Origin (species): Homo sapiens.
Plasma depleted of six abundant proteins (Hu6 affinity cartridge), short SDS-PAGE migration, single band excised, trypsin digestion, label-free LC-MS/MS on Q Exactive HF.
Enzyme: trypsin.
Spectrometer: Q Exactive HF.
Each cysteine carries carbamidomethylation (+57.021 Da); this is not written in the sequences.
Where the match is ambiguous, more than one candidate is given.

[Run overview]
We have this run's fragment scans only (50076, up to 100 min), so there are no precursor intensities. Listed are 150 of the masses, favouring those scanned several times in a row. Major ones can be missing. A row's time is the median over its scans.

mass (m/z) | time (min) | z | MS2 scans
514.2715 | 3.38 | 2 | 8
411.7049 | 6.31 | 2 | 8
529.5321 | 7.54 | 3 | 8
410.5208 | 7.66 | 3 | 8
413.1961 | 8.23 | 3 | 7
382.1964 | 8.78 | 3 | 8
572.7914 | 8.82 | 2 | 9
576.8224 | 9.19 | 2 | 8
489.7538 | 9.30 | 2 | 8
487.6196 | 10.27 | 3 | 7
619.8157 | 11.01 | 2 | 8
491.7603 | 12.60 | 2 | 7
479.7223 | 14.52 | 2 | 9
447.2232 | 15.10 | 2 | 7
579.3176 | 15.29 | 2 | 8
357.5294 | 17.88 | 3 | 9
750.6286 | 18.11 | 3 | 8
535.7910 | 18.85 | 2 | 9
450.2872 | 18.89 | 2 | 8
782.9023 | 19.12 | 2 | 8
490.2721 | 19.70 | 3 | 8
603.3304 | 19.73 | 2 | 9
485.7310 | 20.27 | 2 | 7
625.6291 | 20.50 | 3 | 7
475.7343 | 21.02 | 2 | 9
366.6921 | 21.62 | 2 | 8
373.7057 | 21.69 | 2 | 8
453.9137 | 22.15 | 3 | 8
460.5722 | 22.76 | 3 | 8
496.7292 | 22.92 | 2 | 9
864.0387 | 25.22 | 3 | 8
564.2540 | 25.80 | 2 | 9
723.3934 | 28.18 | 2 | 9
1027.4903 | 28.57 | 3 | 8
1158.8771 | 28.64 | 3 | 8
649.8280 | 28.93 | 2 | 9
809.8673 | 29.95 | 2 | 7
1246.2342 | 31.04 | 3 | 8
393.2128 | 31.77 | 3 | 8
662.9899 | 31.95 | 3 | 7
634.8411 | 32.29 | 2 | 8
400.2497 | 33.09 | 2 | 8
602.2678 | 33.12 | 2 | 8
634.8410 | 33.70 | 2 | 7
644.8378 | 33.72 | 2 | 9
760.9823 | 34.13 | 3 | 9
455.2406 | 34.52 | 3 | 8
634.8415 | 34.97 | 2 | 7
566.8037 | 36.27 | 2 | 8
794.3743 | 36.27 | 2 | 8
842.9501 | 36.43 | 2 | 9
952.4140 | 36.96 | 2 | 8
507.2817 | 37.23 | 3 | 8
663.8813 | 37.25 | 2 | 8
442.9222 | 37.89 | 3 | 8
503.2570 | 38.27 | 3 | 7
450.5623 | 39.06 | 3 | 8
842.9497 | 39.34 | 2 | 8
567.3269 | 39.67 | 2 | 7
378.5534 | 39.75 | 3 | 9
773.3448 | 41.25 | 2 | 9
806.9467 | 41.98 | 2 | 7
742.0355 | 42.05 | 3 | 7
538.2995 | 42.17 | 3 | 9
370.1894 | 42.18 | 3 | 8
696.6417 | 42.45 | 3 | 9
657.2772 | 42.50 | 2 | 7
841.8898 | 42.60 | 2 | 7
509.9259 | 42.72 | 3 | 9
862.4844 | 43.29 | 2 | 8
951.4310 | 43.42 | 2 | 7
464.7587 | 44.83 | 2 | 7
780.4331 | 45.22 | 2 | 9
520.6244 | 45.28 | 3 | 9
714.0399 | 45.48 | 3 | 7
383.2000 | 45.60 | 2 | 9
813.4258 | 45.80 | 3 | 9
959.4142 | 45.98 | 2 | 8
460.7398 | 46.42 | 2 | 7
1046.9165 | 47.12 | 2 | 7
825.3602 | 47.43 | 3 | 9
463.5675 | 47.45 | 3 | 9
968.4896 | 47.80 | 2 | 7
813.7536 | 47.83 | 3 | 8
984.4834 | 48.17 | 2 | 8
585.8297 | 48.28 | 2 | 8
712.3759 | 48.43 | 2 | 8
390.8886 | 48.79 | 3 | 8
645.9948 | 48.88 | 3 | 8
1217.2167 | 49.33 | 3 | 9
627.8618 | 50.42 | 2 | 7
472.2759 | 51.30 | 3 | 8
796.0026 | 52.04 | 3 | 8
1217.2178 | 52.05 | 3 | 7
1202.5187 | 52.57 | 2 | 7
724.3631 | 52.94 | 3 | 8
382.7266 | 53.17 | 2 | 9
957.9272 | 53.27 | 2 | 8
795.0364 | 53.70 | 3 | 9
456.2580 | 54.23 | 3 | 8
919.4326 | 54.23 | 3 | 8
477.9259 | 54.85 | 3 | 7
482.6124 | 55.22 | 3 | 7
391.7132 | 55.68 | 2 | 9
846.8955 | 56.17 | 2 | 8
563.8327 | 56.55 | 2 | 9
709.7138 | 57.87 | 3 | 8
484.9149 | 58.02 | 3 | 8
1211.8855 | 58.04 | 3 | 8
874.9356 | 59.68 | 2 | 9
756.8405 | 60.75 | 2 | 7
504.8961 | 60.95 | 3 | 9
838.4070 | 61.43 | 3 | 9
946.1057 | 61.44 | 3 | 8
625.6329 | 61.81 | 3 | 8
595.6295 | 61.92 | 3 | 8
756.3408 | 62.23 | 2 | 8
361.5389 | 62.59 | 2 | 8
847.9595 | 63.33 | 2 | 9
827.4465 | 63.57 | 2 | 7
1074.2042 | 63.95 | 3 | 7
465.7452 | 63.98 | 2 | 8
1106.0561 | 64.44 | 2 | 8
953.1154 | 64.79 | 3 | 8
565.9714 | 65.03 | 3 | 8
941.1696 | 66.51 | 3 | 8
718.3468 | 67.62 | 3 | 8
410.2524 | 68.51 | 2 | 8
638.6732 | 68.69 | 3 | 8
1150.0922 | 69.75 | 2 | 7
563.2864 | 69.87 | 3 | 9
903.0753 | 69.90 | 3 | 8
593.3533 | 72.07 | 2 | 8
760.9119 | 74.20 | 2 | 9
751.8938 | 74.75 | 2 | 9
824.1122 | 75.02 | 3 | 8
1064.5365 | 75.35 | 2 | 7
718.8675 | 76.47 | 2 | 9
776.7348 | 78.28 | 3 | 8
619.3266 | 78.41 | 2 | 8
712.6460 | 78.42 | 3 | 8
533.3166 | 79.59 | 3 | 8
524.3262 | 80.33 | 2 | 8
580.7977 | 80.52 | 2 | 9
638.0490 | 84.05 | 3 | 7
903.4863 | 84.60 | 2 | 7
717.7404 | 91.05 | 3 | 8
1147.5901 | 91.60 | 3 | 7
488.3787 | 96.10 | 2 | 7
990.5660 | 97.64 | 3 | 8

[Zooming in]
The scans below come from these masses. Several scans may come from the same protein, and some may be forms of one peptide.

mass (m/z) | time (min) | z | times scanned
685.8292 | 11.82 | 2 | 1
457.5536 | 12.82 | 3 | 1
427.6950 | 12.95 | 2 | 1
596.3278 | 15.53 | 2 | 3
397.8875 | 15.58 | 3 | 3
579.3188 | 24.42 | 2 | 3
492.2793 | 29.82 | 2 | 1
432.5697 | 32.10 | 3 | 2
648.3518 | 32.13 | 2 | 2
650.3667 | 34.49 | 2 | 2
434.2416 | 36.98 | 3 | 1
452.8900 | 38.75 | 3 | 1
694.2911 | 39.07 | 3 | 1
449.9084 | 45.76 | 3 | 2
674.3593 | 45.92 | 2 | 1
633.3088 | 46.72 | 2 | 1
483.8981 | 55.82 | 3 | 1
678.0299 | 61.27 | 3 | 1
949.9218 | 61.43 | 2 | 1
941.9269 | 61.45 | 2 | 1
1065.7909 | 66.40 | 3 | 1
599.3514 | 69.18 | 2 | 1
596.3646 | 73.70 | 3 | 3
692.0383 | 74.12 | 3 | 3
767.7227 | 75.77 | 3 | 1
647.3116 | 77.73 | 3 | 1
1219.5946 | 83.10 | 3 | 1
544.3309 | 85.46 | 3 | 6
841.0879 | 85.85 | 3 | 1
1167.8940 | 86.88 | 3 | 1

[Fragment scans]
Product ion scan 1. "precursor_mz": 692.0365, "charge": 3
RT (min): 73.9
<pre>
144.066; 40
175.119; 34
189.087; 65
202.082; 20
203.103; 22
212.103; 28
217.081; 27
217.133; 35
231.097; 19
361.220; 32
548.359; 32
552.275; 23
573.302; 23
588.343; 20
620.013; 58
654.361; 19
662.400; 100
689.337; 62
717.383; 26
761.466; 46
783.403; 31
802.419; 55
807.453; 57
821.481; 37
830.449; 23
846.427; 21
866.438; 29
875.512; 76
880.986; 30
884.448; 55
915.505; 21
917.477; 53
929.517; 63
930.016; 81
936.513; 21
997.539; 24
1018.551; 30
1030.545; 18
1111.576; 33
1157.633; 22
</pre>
Plausible peptides:
* DTPFSQIKEIIIHQNYK 0.99
Labelled peaks: [(189.087, "a2"), (217.081, "b2"), (552.275, "y4"), (573.302, "internal PFSQI"), (620.013, "y15 3+"), (689.337, "y5"), (802.419, "y6"), (807.453, "y13 2+"), (880.986, "y14 2+"), (915.505, "y7"), (917.477, "b8"), (929.517, "y15 2+"), (930.016, "y15 2+ isotope"), (1157.633, "y9")]

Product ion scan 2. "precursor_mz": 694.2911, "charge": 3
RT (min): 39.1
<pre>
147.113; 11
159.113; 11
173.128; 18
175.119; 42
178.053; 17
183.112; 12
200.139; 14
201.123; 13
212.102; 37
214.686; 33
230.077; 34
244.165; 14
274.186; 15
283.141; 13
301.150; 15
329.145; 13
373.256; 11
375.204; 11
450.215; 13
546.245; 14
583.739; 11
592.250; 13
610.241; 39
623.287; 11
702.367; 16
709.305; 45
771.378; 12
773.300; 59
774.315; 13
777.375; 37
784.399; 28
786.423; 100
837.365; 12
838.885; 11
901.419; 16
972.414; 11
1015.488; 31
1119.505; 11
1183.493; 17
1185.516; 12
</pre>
Plausible peptides:
* GGDVASM[Oxidation]YTPNAQYCQM[Oxidation]R 0.90
Labelled peaks: [(175.119, "y1"), (230.077, "b3"), (283.141, "internal PNA"), (301.150, "a4"), (329.145, "b4"), (450.215, "y3"), (546.245, "y4-CH4SO"), (583.739, "y9-NH3 2+"), (592.250, "y9 2+"), (610.241, "y4"), (709.305, "y5-CH4SO"), (773.300, "y5"), (837.365, "y6-CH4SO"), (972.414, "y7"), (1119.505, "y9-CH4SO"), (1183.493, "y9")]

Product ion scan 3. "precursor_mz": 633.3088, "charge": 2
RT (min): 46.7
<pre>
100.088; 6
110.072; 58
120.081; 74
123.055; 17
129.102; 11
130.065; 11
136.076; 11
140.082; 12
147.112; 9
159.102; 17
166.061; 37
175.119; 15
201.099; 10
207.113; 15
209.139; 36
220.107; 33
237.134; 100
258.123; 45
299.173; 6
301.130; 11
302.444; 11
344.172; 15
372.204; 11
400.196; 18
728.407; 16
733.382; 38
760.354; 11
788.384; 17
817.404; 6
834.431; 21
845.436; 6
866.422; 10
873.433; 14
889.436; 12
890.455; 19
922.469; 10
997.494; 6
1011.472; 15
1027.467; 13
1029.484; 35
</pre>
Plausible peptides:
* VHYTVCIW[Dioxidation]R 0.50
Labelled peaks: [(110.072, "immonium H"), (136.076, "immonium Y"), (175.119, "y1"), (209.139, "a2"), (237.134, "b2"), (372.204, "a3"), (400.196, "b3"), (760.354, "b6"), (845.436, "a7"), (866.422, "y6"), (873.433, "b7"), (1011.472, "y7-H2O"), (1029.484, "y7")]

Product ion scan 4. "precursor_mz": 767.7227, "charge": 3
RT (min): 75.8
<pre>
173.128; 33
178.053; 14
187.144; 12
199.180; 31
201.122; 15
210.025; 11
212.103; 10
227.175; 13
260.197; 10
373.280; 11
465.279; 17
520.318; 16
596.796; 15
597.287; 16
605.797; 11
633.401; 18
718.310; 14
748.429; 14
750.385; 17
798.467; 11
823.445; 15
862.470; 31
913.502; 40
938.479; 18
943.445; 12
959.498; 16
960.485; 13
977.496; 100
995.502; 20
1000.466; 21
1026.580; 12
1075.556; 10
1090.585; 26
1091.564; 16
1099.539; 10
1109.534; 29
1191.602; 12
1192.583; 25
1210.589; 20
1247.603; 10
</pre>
Plausible peptides:
* IITHPNFNGN[Deamidated]TLDNDIM[Oxidation]LIK selected as M+1 0.80
* IITHPNFN[Deamidated]GNTLDN[Deamidated]DIM[Oxidation]LIK 0.05
Labelled peaks for the first candidate: [(187.144, "y3 2+"), (199.180, "a2"), (212.103, "internal PN"), (227.175, "b2"), (260.197, "y2"), (373.280, "y3"), (465.279, "b4"), (520.318, "y4"), (596.796, "b11-H2O 2+"), (597.287, "b11-NH3 2+"), (605.797, "b11 2+"), (633.401, "y5"), (748.429, "y6"), (798.467, "y7-CH4SO"), (823.445, "b7"), (862.470, "y7"), (913.502, "y8-CH4SO"), (959.498, "y8-H2O"), (977.496, "y8"), (1026.580, "y9-CH4SO"), (1090.585, "y9"), (1109.534, "b10"), (1192.583, "b11-H2O"), (1210.589, "b11")]

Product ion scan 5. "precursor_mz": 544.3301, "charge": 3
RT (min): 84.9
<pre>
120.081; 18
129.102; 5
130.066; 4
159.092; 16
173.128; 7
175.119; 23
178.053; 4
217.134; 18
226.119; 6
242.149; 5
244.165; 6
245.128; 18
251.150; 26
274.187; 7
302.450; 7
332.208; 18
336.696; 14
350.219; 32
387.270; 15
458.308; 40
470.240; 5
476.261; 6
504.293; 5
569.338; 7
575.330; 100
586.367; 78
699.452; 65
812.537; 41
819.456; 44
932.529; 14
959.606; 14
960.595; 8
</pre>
Plausible peptides:
* HLVPGAPFLLQALVR 0.99
Labelled peaks: [(120.081, "immonium F"), (175.119, "y1"), (217.134, "internal PF-CO"), (226.119, "internal PGA"), (242.149, "internal LQ"), (245.128, "internal PF"), (251.150, "b2"), (274.187, "y2"), (332.208, "b3-H2O"), (336.696, "b7 2+"), (350.219, "b3"), (387.270, "y3"), (458.308, "y4"), (470.240, "internal PGAPF"), (504.293, "b5"), (569.338, "y5-NH3"), (575.330, "b6"), (586.367, "y5"), (699.452, "y6"), (812.537, "y7"), (819.456, "b8"), (932.529, "b9"), (959.606, "y8")]

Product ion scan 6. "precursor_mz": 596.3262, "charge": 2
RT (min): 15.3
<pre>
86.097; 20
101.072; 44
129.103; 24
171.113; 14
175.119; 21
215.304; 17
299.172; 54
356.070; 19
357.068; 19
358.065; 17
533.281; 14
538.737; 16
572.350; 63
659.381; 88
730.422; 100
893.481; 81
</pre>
Plausible peptides:
* LGQYASPTAKR 0.99
Labelled peaks: [(86.097, "immonium L/I"), (101.072, "immonium Q"), (171.113, "b2"), (175.119, "y1"), (299.172, "b3"), (572.350, "y5"), (659.381, "y6"), (730.422, "y7"), (893.481, "y8")]

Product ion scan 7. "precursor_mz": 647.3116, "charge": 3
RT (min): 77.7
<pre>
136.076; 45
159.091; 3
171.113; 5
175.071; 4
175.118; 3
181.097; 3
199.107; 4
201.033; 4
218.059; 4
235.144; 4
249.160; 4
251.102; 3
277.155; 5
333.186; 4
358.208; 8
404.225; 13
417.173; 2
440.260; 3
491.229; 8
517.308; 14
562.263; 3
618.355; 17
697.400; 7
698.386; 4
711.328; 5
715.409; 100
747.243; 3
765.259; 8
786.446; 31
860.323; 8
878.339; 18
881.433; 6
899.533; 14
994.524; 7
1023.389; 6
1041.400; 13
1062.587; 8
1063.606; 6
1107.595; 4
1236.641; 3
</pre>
Plausible peptides:
* GCGEQ[Deamidated]TMIYLAPTLAASR 0.95
Labelled peaks: [(136.076, "immonium Y"), (171.113, "internal PT-CO"), (175.118, "y1"), (181.097, "internal PT-H2O"), (199.107, "internal PT"), (218.059, "b2"), (249.160, "internal IY-CO"), (277.155, "internal IY"), (333.186, "y3"), (358.208, "y7 2+"), (404.225, "y4"), (517.308, "y5"), (618.355, "y6"), (697.400, "y7-H2O"), (698.386, "y7-NH3"), (715.409, "y7"), (747.243, "b7-H2O"), (765.259, "b7"), (786.446, "y8"), (860.323, "b8-H2O"), (878.339, "b8"), (899.533, "y9"), (1023.389, "b9-H2O"), (1041.400, "b9"), (1062.587, "y10")]

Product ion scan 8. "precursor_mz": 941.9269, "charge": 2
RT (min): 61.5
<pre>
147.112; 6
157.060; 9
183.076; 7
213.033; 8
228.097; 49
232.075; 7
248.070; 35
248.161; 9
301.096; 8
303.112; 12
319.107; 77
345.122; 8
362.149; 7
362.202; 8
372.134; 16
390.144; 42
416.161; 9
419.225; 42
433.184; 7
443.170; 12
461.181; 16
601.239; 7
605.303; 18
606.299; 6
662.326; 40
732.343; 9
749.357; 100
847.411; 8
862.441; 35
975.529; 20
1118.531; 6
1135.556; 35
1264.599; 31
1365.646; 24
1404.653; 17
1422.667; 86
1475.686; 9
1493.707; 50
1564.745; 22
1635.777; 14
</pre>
Plausible peptides:
* SCAAAGTECLISGWGNTK 0.99
Labelled peaks: [(147.112, "y1"), (232.075, "internal CA"), (248.070, "b2"), (248.161, "y2"), (301.096, "b3-H2O"), (303.112, "internal CAA"), (319.107, "b3"), (362.149, "a4"), (362.202, "y3"), (372.134, "b4-H2O"), (390.144, "b4"), (419.225, "y4"), (433.184, "a5"), (443.170, "b5-H2O"), (461.181, "b5"), (601.239, "b7-H2O"), (605.303, "y5"), (662.326, "y6"), (749.357, "y7"), (862.441, "y8"), (975.529, "y9"), (1118.531, "y10-NH3"), (1135.556, "y10"), (1264.599, "y11"), (1365.646, "y12"), (1404.653, "y13-H2O"), (1422.667, "y13"), (1475.686, "y14-H2O"), (1493.707, "y14"), (1564.745, "y15"), (1635.777, "y16")]

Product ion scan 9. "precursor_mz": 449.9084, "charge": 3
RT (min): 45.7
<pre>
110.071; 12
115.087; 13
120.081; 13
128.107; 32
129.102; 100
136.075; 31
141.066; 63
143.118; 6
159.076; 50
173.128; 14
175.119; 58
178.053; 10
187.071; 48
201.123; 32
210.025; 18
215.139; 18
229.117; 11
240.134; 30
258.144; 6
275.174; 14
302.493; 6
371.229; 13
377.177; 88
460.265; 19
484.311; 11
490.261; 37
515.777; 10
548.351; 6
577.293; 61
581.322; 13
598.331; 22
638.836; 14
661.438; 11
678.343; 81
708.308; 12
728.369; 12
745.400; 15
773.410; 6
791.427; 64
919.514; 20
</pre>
Plausible peptides:
* ADLEKLTSLSDR 0.99
Labelled peaks: [(159.076, "a2"), (173.128, "internal SL-CO"), (175.119, "y1"), (187.071, "b2"), (201.123, "internal SL"), (215.139, "internal LT"), (229.117, "internal DL"), (240.134, "internal EK-H2O"), (258.144, "internal EK"), (371.229, "internal LEK"), (377.177, "y3"), (460.265, "y8 2+"), (484.311, "internal LEKL"), (490.261, "y4"), (515.777, "y9-H2O 2+"), (577.293, "y5"), (581.322, "y10 2+"), (638.836, "y11 2+"), (678.343, "y6"), (773.410, "y7-H2O"), (791.427, "y7"), (919.514, "y8")]

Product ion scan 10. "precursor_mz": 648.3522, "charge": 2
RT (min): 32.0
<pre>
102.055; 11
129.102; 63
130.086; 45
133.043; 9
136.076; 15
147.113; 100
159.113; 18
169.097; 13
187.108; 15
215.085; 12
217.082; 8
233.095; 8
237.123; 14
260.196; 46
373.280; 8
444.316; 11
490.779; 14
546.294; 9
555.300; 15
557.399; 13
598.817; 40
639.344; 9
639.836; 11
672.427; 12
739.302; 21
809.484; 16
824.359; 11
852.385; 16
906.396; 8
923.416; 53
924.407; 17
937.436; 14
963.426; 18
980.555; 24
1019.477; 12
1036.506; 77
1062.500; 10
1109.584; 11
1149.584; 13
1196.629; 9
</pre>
Plausible peptides:
* VSEGNHDIALIK 0.99
Labelled peaks: [(102.055, "immonium E"), (129.102, "y1-H2O"), (130.086, "y1-NH3"), (147.113, "y1"), (159.113, "a2"), (169.097, "b2-H2O"), (187.108, "b2"), (217.082, "internal SE"), (260.196, "y2"), (373.280, "y3"), (444.316, "y4"), (490.779, "y9 2+"), (546.294, "y10-H2O 2+"), (555.300, "y10 2+"), (557.399, "y5"), (598.817, "y11 2+"), (639.344, "parent-H2O 2+"), (639.836, "parent-NH3 2+"), (672.427, "y6"), (739.302, "b7"), (809.484, "y7"), (852.385, "b8"), (906.396, "b9-NH3"), (923.416, "b9"), (980.555, "y9"), (1019.477, "b10-NH3"), (1036.506, "b10"), (1109.584, "y10"), (1149.584, "b11"), (1196.629, "y11")]

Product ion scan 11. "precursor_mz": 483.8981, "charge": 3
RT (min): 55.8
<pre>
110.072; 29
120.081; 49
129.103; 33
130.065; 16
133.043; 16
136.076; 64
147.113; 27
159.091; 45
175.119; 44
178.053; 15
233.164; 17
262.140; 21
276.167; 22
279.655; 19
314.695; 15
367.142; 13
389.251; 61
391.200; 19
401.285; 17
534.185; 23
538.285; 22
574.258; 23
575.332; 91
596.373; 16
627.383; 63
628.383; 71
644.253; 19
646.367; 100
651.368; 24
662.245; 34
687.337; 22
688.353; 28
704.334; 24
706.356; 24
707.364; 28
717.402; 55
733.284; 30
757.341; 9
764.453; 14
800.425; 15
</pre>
Plausible peptides:
* AEM[Oxidation]ADQAAAWLTR 0.99
Labelled peaks: [(159.091, "immonium W"), (175.119, "y1"), (276.167, "y2"), (279.655, "y4-NH3 2+"), (389.251, "y3"), (534.185, "b5"), (575.332, "y4"), (646.367, "y5"), (662.245, "b6"), (717.402, "y6"), (733.284, "b7")]

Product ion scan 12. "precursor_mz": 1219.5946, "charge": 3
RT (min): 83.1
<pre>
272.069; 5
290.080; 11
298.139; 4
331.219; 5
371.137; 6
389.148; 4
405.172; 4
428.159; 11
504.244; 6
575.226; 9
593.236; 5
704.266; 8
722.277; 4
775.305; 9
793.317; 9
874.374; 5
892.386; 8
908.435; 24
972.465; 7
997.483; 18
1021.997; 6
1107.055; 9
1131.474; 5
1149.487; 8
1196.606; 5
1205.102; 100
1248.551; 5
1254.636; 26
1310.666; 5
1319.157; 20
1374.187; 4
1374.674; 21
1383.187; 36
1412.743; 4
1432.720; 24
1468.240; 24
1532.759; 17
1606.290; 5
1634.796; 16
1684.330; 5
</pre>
Plausible peptides:
* ECVGFEAVQEVPVGLVQPASATLYDYYNPERR 0.99
Labelled peaks: [(272.069, "b2-H2O"), (290.080, "b2"), (331.219, "y2"), (371.137, "b3-H2O"), (389.148, "b3"), (405.172, "internal GFEA"), (428.159, "b4-H2O"), (575.226, "b5-H2O"), (593.236, "b5"), (704.266, "b6-H2O"), (722.277, "b6"), (775.305, "b7-H2O"), (793.317, "b7"), (874.374, "b8-H2O"), (892.386, "b8"), (908.435, "y15 2+"), (972.465, "y16 2+"), (997.483, "y7"), (1021.997, "y17 2+"), (1107.055, "y19 2+"), (1131.474, "b10-H2O"), (1149.487, "b10"), (1196.606, "y21-NH3 2+"), (1205.102, "y21 2+"), (1248.551, "b11"), (1254.636, "y22 2+"), (1310.666, "y23-NH3 2+"), (1319.157, "y23 2+"), (1374.187, "y24-H2O 2+"), (1374.674, "y24-NH3 2+"), (1383.187, "y24 2+"), (1432.720, "y25 2+"), (1468.240, "y26 2+"), (1532.759, "y27 2+"), (1606.290, "y28 2+"), (1634.796, "y29 2+"), (1684.330, "y30 2+")]

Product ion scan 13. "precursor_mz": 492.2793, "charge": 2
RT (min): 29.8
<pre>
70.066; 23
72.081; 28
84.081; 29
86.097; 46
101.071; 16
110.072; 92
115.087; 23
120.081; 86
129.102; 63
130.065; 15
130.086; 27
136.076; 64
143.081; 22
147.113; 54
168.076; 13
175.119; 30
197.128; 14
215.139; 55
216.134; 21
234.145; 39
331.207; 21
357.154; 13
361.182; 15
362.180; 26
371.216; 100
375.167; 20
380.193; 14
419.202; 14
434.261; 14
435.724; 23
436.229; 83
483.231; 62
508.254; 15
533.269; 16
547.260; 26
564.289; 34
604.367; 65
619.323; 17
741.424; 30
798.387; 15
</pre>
Plausible peptides:
* EIHGLSLSK 0.99
Labelled peaks: [(84.081, "immonium K-NH3"), (86.097, "immonium L/I"), (110.072, "immonium H"), (129.102, "y1-H2O"), (130.086, "y1-NH3"), (147.113, "y1"), (215.139, "a2"), (216.134, "y2-H2O"), (234.145, "y2"), (362.180, "b3-H2O"), (371.216, "y7 2+"), (380.193, "b3"), (419.202, "b4-H2O"), (434.261, "y4"), (604.367, "y6"), (619.323, "b6-H2O"), (741.424, "y7")]

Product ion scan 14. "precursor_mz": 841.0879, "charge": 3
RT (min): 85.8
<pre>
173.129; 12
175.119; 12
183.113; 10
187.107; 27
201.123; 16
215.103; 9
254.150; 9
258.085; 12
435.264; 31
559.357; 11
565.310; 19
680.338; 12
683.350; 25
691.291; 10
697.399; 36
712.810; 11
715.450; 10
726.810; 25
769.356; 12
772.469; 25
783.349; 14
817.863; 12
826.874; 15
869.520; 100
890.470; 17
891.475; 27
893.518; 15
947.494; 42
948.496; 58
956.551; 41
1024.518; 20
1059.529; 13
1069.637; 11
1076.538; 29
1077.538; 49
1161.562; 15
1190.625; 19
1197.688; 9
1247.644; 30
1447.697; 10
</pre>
Plausible peptides:
* VTASDPLDTLGSEGALSPGGVASLLR and a calcium ion in place of two protons (+37.947 Da), position not fixed by the fragments 0.40
Labelled peaks: [(173.129, "a2"), (175.119, "y1"), (183.113, "b2-H2O"), (201.123, "b2"), (254.150, "b3-H2O"), (435.264, "y9 2+"), (559.357, "y5"), (715.450, "y7"), (772.469, "y8"), (869.520, "y9"), (956.551, "y10"), (1024.518, "y21 2+"), (1069.637, "y11"), (1197.688, "y13")]

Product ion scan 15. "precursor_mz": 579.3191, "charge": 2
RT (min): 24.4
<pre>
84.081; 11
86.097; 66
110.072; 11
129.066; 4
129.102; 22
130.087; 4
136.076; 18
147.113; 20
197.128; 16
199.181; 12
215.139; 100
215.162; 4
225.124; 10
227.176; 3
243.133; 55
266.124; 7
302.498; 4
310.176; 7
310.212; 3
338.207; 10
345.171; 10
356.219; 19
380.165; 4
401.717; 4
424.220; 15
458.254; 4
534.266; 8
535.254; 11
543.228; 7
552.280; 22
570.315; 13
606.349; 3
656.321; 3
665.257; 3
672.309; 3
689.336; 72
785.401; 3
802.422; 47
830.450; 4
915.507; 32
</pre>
Relative to scan 1, this peptide measures about 916.46 Da lighter. Shared peaks include scan 1's y4, y5, y6 and y7.
Plausible peptides:
* EIIIHQNYK 0.99
Labelled peaks: [(84.081, "immonium K-NH3"), (86.097, "immonium L/I"), (110.072, "immonium H"), (129.102, "y1-H2O"), (130.087, "y1-NH3"), (136.076, "immonium Y"), (147.113, "y1"), (199.181, "internal II-CO"), (215.139, "a2"), (225.124, "b2-H2O"), (227.176, "internal II"), (243.133, "b2"), (266.124, "internal HQ"), (310.176, "y2"), (338.207, "b3-H2O"), (345.171, "y5 2+"), (356.219, "b3"), (380.165, "internal HQN"), (401.717, "y6 2+"), (424.220, "y3"), (458.254, "y7 2+"), (534.266, "y4-H2O"), (535.254, "y4-NH3"), (543.228, "internal HQNY"), (552.280, "y4"), (570.315, "parent-H2O 2+"), (672.309, "y5-NH3"), (689.336, "y5"), (785.401, "y6-NH3"), (802.422, "y6"), (830.450, "b7-H2O"), (915.507, "y7")]

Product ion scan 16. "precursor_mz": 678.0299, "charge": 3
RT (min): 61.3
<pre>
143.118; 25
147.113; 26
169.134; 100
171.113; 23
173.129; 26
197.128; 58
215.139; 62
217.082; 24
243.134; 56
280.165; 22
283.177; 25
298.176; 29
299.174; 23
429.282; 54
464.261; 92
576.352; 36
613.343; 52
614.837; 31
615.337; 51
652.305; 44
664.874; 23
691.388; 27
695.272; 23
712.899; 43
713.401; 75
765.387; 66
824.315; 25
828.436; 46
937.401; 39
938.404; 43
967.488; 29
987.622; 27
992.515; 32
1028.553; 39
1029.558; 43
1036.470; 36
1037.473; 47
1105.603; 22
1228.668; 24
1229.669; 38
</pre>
Plausible peptides:
* VAQELEEKLNILNNNYK 0.90
Labelled peaks: [(143.118, "a2"), (147.113, "y1"), (171.113, "b2"), (299.174, "b3"), (652.305, "y5"), (765.387, "y6"), (992.515, "y8"), (1105.603, "y9")]

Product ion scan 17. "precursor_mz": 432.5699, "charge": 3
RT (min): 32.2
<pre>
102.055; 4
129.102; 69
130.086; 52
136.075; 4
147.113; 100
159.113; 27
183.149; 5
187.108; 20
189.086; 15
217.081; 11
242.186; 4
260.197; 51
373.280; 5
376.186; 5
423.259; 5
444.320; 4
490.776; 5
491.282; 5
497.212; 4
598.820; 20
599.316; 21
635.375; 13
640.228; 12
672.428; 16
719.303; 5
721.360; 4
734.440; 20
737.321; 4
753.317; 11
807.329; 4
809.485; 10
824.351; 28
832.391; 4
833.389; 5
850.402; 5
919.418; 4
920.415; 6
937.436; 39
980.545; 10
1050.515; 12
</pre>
The same neutral mass as scan 10, in a different charge state and at about the same time. The peaks in common include that scan's y2, y3, y4, y6, y7, y9, y9 2+ and y11 2+.
Plausible peptides:
* VSEGNHDIALIK 0.99
Labelled peaks: [(102.055, "immonium E"), (129.102, "y1-H2O"), (130.086, "y1-NH3"), (147.113, "y1"), (159.113, "a2"), (187.108, "b2"), (189.086, "internal SE-CO"), (217.081, "internal SE"), (242.186, "y2-H2O"), (260.197, "y2"), (373.280, "y3"), (444.320, "y4"), (490.776, "y9 2+"), (491.282, "y9 2+ isotope"), (598.820, "y11 2+"), (672.428, "y6"), (809.485, "y7"), (980.545, "y9")]

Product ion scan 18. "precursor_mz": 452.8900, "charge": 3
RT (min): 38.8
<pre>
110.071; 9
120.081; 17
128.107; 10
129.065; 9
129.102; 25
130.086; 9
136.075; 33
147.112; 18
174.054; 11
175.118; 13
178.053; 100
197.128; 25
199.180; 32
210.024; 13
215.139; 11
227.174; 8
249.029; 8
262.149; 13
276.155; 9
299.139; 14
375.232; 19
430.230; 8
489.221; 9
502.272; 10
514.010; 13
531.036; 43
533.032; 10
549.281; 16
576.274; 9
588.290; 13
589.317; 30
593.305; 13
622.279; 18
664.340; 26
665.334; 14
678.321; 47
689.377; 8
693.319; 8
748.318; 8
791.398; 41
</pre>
Plausible peptides:
* KADGSYAAW[Dioxidation]LSR 0.90
Labelled peaks: [(136.075, "immonium Y"), (175.118, "y1"), (262.149, "y2"), (375.232, "y3"), (576.274, "y4-NH3"), (593.305, "y4"), (622.279, "b6"), (664.340, "y5"), (693.319, "b7")]

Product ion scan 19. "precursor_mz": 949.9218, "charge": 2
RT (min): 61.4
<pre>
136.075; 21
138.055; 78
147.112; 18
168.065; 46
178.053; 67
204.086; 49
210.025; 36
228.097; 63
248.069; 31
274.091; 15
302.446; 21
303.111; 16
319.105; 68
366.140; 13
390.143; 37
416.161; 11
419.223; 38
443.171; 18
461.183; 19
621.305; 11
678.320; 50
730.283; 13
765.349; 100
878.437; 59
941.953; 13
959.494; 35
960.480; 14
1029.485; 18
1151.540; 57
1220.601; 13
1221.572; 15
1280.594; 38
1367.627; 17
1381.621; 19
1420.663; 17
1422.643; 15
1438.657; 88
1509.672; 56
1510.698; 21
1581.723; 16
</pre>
Compared with scan 8, the neutral mass is about 15.99 Da heavier. Recurring here: scan 8's b2, b3, b4, b5, y1 and y4. Shifted by that mass: that scan's y5 to 621.305, y6 to 678.320, y7 to 765.349, y8 to 878.437, y10 to 1151.540.
Plausible peptides:
* SCAAAGTECLISGW[Oxidation]GNTK 0.90
Labelled peaks: [(147.112, "y1"), (248.069, "b2"), (303.111, "internal CAA"), (319.105, "b3"), (390.143, "b4"), (419.223, "y4"), (443.171, "b5-H2O"), (461.183, "b5"), (621.305, "y5"), (678.320, "y6"), (730.283, "b8-H2O"), (765.349, "y7"), (878.437, "y8"), (1151.540, "y10"), (1280.594, "y11"), (1381.621, "y12"), (1420.663, "y13-H2O"), (1438.657, "y13"), (1509.672, "y14")]

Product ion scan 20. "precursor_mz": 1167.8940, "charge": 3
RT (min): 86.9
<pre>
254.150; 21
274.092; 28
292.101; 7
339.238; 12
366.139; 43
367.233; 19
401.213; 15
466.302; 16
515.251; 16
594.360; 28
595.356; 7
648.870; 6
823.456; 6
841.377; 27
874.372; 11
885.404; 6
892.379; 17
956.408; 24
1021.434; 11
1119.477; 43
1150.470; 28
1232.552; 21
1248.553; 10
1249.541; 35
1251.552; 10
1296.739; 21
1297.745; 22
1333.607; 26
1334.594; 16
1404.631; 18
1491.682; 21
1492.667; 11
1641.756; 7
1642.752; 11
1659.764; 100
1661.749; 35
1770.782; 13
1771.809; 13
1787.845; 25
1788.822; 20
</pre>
Plausible peptides:
* ECVGFEAVQ[Deamidated]EVPVGLVQPASATLYDYYNPER 0.65
* ECVGFEAVQEVPVGLVQPASATLYDYYNPER selected as M+1 0.35
The 1 Da shift has two readings: isotope or deamidation.
Labelled peaks for the first candidate: [(254.150, "internal PVG"), (367.233, "internal PVGL"), (401.213, "y3"), (466.302, "internal PVGLV"), (515.251, "y4"), (594.360, "internal PVGLVQ"), (841.377, "y6"), (874.372, "b8-H2O"), (885.404, "y15-H2O 2+"), (892.379, "b8"), (956.408, "y7"), (1021.434, "b9"), (1119.477, "y8"), (1150.470, "b10"), (1232.552, "y9"), (1249.541, "b11"), (1333.607, "y10"), (1404.631, "y11"), (1491.682, "y12"), (1641.756, "y14-H2O"), (1642.752, "y14-NH3"), (1659.764, "y14"), (1770.782, "y15-NH3"), (1787.845, "y15")]

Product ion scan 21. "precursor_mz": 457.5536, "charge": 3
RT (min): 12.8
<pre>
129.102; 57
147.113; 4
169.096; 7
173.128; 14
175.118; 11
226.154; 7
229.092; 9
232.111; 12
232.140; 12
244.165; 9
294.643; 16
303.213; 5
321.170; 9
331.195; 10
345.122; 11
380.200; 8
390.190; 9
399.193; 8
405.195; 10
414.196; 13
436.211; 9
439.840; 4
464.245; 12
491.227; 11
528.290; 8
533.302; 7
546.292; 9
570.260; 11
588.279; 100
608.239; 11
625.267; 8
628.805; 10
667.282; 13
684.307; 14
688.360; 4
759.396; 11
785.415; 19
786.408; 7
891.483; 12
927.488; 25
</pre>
Plausible peptides:
* NPSRN[Deamidated]NVPCSPK 0.70
* NPSRNN[Deamidated]VPCSPK 0.15
* N[Deamidated]PSRNNVPCSPK 0.10
The doubt is over which residue is modified.
Labelled peaks for the first candidate: [(129.102, "y1-H2O"), (147.113, "y1"), (226.154, "y2-H2O"), (244.165, "y2"), (294.643, "y5 2+"), (331.195, "y3"), (345.122, "internal PCS"), (491.227, "y4"), (570.260, "b5"), (588.279, "y5"), (628.805, "y11 2+"), (667.282, "b6-NH3"), (684.307, "b6")]

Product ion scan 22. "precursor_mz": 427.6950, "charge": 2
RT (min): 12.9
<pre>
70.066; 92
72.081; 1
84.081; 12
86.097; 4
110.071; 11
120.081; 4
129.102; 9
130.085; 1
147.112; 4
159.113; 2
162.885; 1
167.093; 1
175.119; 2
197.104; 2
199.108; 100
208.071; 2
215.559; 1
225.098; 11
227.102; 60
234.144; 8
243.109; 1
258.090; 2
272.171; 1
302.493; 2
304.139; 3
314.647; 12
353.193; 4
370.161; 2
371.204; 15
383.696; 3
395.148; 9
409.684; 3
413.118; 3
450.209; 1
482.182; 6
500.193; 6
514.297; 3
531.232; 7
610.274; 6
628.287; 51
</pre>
Plausible peptides:
* PEPCHSK 0.98
Labelled peaks: [(70.066, "immonium P"), (84.081, "immonium K-NH3"), (110.071, "immonium H"), (129.102, "y1-H2O"), (130.085, "y1-NH3"), (147.112, "y1"), (197.104, "internal HS-CO"), (199.108, "a2"), (225.098, "internal HS"), (227.102, "b2"), (234.144, "y2"), (258.090, "internal PC"), (314.647, "y5 2+"), (353.193, "y3-H2O"), (370.161, "y6-H2O 2+"), (371.204, "y3"), (395.148, "internal PCH"), (482.182, "internal PCHS"), (531.232, "y4"), (610.274, "y5-H2O"), (628.287, "y5")]

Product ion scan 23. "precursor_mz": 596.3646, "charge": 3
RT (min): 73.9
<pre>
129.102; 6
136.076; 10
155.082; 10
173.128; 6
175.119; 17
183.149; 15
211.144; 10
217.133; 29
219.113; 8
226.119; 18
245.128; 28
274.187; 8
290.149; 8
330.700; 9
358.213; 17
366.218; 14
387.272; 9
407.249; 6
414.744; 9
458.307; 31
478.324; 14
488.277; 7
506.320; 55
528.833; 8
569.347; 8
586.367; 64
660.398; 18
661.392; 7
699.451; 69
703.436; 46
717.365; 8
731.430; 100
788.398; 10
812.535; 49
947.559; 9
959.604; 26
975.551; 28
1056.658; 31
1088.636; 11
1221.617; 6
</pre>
Compared with scan 5, this peptide measures about 156.10 Da heavier. Recurring here: scan 5's y1, y2, y3, y4, y5, y6, y7 and y8. Moved by the same mass, divided by the ion's charge: that scan's b2 to 407.249 (b3 here), b3 to 506.320 (b4 here), b5 to 660.398 (b6 here), b6 to 731.430 (b7 here), b7 2+ to 414.744 (b8 2+ here).
Plausible peptides:
* RHLVPGAPFLLQALVR 0.99
Labelled peaks: [(155.082, "internal PG"), (175.119, "y1"), (217.133, "internal PF-CO"), (226.119, "internal PGA"), (245.128, "internal PF"), (274.187, "y2"), (330.700, "b6 2+"), (358.213, "internal PFL"), (366.218, "b7 2+"), (387.272, "y3"), (407.249, "b3"), (414.744, "b8 2+"), (458.307, "y4"), (478.324, "a4"), (488.277, "b9 2+"), (506.320, "b4"), (528.833, "y9 2+"), (586.367, "y5"), (660.398, "b6"), (699.451, "y6"), (703.436, "a7"), (731.430, "b7"), (812.535, "y7"), (947.559, "a9"), (959.604, "y8"), (975.551, "b9"), (1056.658, "y9"), (1088.636, "b10")]

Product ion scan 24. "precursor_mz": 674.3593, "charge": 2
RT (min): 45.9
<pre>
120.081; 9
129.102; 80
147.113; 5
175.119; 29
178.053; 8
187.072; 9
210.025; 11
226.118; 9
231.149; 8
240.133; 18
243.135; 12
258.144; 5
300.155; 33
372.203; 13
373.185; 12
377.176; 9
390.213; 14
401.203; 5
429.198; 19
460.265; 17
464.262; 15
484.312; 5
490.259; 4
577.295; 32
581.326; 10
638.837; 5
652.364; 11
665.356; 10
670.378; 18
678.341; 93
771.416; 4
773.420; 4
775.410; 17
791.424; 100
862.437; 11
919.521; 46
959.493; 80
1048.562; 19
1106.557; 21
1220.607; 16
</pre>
Same neutral mass as scan 9, in a different charge state and at about the same time. Shared peaks include that scan's y4, y5, y6, y7, y8, y8 2+, y10 2+ and y11 2+.
Plausible peptides:
* ADLEKLTSLSDR 0.99
Labelled peaks: [(175.119, "y1"), (187.072, "b2"), (240.133, "internal EK-H2O"), (243.135, "internal LE"), (258.144, "internal EK"), (300.155, "b3"), (377.176, "y3"), (401.203, "a4"), (429.198, "b4"), (460.265, "y8 2+"), (484.312, "internal LEKL"), (490.259, "y4"), (577.295, "y5"), (581.326, "y10 2+"), (638.837, "y11 2+"), (652.364, "b6-H2O"), (665.356, "parent-H2O 2+"), (670.378, "b6"), (678.341, "y6"), (771.416, "b7"), (773.420, "y7-H2O"), (791.424, "y7"), (919.521, "y8"), (1048.562, "y9")]

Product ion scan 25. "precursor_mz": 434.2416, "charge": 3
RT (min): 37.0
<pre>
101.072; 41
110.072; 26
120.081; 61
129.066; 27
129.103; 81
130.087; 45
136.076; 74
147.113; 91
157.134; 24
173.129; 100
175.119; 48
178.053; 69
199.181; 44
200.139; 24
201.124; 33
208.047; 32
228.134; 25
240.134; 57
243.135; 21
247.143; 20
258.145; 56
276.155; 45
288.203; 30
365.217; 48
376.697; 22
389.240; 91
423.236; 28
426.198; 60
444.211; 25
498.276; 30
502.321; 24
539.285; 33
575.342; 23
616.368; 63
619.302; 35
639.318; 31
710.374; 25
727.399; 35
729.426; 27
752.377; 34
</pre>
Plausible peptides:
* EKGEIQNILQ[Deamidated]K 0.99
Labelled peaks: [(101.072, "immonium Q"), (129.103, "y1-H2O"), (130.087, "y1-NH3"), (147.113, "y1"), (240.134, "b2-H2O"), (258.145, "b2"), (276.155, "y2"), (389.240, "y3"), (426.198, "b4-H2O"), (444.211, "b4"), (502.321, "y4"), (539.285, "b5-H2O"), (616.368, "y5"), (727.399, "y6-NH3")]

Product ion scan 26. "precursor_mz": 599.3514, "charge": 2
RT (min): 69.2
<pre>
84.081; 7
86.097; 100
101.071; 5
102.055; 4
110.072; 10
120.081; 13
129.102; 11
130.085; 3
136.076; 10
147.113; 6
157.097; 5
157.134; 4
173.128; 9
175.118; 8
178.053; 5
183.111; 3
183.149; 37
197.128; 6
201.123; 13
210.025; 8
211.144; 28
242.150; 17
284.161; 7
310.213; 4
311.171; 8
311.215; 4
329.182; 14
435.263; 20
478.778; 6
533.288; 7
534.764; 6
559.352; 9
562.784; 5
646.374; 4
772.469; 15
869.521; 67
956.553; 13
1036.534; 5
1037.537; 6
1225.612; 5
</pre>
Plausible peptides:
* GALSPGGVASLLR 0.90
Labelled peaks: [(86.097, "immonium L/I"), (101.071, "a2"), (129.102, "internal GV-CO"), (157.097, "internal GV"), (173.128, "internal LS-CO"), (175.118, "y1"), (183.111, "internal LS-H2O"), (201.123, "internal LS"), (242.150, "b3"), (311.171, "b4-H2O"), (329.182, "b4"), (435.263, "y9 2+"), (478.778, "y10 2+"), (559.352, "y5"), (772.469, "y8"), (869.521, "y9"), (956.553, "y10")]

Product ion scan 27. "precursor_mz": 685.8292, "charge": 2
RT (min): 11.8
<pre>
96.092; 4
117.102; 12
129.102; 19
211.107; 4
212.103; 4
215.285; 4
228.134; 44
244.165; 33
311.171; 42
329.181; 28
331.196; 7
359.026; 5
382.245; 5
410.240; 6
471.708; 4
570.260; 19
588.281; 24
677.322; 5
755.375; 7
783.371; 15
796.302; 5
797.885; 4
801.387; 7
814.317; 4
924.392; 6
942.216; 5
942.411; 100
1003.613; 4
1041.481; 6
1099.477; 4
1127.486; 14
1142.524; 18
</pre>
Plausible peptides:
* NPSRN[Deamidated]NVPCSPK 0.85
Labelled peaks: [(129.102, "y1-H2O"), (212.103, "b2"), (244.165, "y2"), (311.171, "internal NVP"), (331.196, "y3"), (570.260, "b5"), (588.281, "y5"), (755.375, "a7"), (783.371, "b7"), (801.387, "y7"), (1127.486, "b10"), (1142.524, "y10-NH3")]

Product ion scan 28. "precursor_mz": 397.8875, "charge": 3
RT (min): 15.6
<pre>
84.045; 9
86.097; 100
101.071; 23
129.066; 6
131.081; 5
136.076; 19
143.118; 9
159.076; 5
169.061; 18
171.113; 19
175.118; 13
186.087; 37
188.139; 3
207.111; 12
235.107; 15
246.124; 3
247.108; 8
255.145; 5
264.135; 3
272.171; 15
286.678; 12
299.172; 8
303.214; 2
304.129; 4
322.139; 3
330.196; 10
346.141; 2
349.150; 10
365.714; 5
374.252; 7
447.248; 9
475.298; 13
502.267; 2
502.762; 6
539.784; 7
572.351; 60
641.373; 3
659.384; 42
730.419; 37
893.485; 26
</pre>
The same neutral mass as scan 6, in a different charge state and at about the same time. Recurring here: scan 6's b2, b3, y1, y5, y6, y7 and y8.
Plausible peptides:
* LGQYASPTAKR 0.99
Labelled peaks: [(84.045, "immonium Q-NH3"), (86.097, "immonium L/I"), (101.071, "immonium Q"), (131.081, "internal AS-CO"), (136.076, "immonium Y"), (143.118, "a2"), (159.076, "internal AS"), (171.113, "b2"), (175.118, "y1"), (186.087, "internal GQ"), (207.111, "internal YA-CO"), (235.107, "internal YA"), (286.678, "y5 2+"), (299.172, "b3"), (303.214, "y2"), (304.129, "internal YAS-H2O"), (322.139, "internal YAS"), (330.196, "y6 2+"), (349.150, "internal GQY"), (365.714, "y7 2+"), (374.252, "y3"), (447.248, "y8 2+"), (475.298, "y4"), (502.267, "y9-H2O 2+"), (502.762, "y9-NH3 2+"), (539.784, "y10 2+"), (572.351, "y5"), (641.373, "y6-H2O"), (659.384, "y6"), (730.419, "y7"), (893.485, "y8")]

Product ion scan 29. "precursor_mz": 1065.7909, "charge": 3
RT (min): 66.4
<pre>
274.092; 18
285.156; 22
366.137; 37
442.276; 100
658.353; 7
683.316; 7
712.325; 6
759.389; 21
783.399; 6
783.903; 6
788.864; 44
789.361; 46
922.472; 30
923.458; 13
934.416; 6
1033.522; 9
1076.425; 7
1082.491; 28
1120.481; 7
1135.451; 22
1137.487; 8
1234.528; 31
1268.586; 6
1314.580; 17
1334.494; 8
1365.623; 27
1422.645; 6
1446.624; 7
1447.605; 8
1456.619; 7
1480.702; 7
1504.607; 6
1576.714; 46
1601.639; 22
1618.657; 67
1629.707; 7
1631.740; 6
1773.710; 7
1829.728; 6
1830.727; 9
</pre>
Plausible peptides:
* NGLEENFCRNPDGDPGGPWCYTTDPAVR selected as M+1 0.65
* NGLEENFCRN[Deamidated]PDGDPGGPWCYTTDPAVR 0.10
The 1 Da shift has two readings: isotope or deamidation.
Labelled peaks for the first candidate: [(285.156, "b3"), (442.276, "y4"), (658.353, "y6"), (683.316, "y11 2+"), (759.389, "y7"), (788.864, "y14 2+"), (789.361, "y14 2+ isotope"), (922.472, "y8"), (1082.491, "y9"), (1120.481, "b9"), (1234.528, "b10"), (1268.586, "y10"), (1365.623, "y11"), (1422.645, "y12"), (1576.714, "y14"), (1601.639, "b14-NH3"), (1618.657, "b14"), (1829.728, "b17"), (1830.727, "b17 isotope")]

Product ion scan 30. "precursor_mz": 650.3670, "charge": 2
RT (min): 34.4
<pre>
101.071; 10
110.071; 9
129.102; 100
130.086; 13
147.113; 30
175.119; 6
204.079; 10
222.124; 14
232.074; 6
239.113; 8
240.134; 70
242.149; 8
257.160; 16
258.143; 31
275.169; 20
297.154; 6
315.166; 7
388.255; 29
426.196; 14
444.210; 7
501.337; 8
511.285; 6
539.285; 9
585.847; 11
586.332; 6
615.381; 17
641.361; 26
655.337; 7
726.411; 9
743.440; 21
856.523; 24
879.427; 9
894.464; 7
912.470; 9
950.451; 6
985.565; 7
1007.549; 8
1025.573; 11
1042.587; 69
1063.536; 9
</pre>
Against scan 25, the neutral mass is about 0.98 Da lighter. Recurring here: scan 25's b2, b4 and y1. Moved by the same mass: scan 25's y2 to 275.169, y3 to 388.255, y4 to 501.337, y5 to 615.381.
Plausible peptides:
* EKGEIQNILQK 0.99
Labelled peaks: [(101.071, "immonium Q"), (129.102, "y1-H2O"), (130.086, "y1-NH3"), (147.113, "y1"), (240.134, "b2-H2O"), (242.149, "internal IQ"), (257.160, "y2-H2O"), (258.143, "b2"), (275.169, "y2"), (297.154, "b3-H2O"), (315.166, "b3"), (388.255, "y3"), (426.196, "b4-H2O"), (444.210, "b4"), (501.337, "y4"), (539.285, "b5-H2O"), (585.847, "y10 2+"), (615.381, "y5"), (641.361, "parent-H2O 2+"), (726.411, "y6-NH3"), (743.440, "y6"), (856.523, "y7"), (894.464, "b8-H2O"), (912.470, "b8"), (985.565, "y8"), (1007.549, "b9-H2O"), (1042.587, "y9")]

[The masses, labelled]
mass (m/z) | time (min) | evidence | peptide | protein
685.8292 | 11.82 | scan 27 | NPSRN[Deamidated]NVPCSPK | C4B (or a close relative)
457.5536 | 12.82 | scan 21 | NPSRN[Deamidated]NVPCSPK (site uncertain) | C4B (or a close relative)
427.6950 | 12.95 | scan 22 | PEPCHSK | KLKB1
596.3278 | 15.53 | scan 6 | LGQYASPTAKR | C4B (or a close relative)
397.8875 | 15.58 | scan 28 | LGQYASPTAKR | C4B (or a close relative)
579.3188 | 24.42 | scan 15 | EIIIHQNYK | KLKB1
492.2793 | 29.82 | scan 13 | EIHGLSLSK | C4B (or a close relative)
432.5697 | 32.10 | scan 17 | VSEGNHDIALIK | KLKB1
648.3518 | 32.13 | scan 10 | VSEGNHDIALIK | KLKB1
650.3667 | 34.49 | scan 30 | EKGEIQNILQK | KLKB1
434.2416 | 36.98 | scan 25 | EKGEIQNILQ[Deamidated]K | KLKB1
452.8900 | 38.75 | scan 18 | KADGSYAAW[Dioxidation]LSR | C4B (or a close relative)
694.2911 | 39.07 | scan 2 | GGDVASM[Oxidation]YTPNAQYCQM[Oxidation]R | KLKB1
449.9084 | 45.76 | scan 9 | ADLEKLTSLSDR | C4B (or a close relative)
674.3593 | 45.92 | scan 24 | ADLEKLTSLSDR | C4B (or a close relative)
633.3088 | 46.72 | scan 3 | VHYTVCIW[Dioxidation]R (uncertain) | C4B (or a close relative), if the peptide is right
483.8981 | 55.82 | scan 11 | AEM[Oxidation]ADQAAAWLTR | C4B
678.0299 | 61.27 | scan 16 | VAQELEEKLNILNNNYK | APOL1
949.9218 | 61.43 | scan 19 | SCAAAGTECLISGW[Oxidation]GNTK | Trypsin (P00761) of Sus scrofa, a contaminant
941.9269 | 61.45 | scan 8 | SCAAAGTECLISGWGNTK | Trypsin (P00761) of Sus scrofa, a contaminant
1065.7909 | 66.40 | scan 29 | NGLEENFCRNPDGDPGGPWCYTTDPAVR selected as M+1 (uncertain) | MST1, if the peptide is right
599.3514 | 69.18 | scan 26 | GALSPGGVASLLR | C4B (or a close relative)
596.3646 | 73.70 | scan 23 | RHLVPGAPFLLQALVR | C4B (or a close relative)
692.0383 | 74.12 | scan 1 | DTPFSQIKEIIIHQNYK | KLKB1
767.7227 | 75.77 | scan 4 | IITHPNFNGN[Deamidated]TLDNDIM[Oxidation]LIK selected as M+1 (modification uncertain) | Trypsin (P00761) of Sus scrofa, a contaminant
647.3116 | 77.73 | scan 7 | GCGEQ[Deamidated]TMIYLAPTLAASR | C4B (or a close relative)
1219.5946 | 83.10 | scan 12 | ECVGFEAVQEVPVGLVQPASATLYDYYNPERR | C4B (or a close relative)
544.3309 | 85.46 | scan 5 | HLVPGAPFLLQALVR | C4B (or a close relative)
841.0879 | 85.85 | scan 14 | VTASDPLDTLGSEGALSPGGVASLLR and a calcium ion in place of two protons (+37.947 Da), position not fixed by the fragments (only a guess) | C4B (or a close relative), if the peptide is right
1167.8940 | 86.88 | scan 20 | ECVGFEAVQ[Deamidated]EVPVGLVQPASATLYDYYNPER (uncertain) | C4B (or a close relative)

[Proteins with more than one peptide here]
- Scans 1, 2, 10, 15, 17, 22, 25 and 30: 6 peptides of Plasma kallikrein (KLKB1, P03952). These scans cover residues 33-50, 289-295, 460-488 and 527-537 of its 638 residues.
- Scans 4, 8 and 19: 2 peptides of Trypsin (P00761, Sus scrofa), a common contaminant. These scans cover residues 78-97 and 116-133 of its 231 residues.
- Scans 5, 6, 7, 9, 11, 12, 13, 18, 20, 21, 23, 24, 26, 27 and 28: 12 peptides of Complement C4-B (C4B, P0C0L5). These scans cover residues 60-71, 376-391, 691-701, 807-815, 993-1005, 1009-1026, 1061-1072, 1279-1291, 1499-1510 and 1534-1565 of its 1744 residues. 11 of the peptides could also come from a close relative. Scans 3 and 14 may belong here too.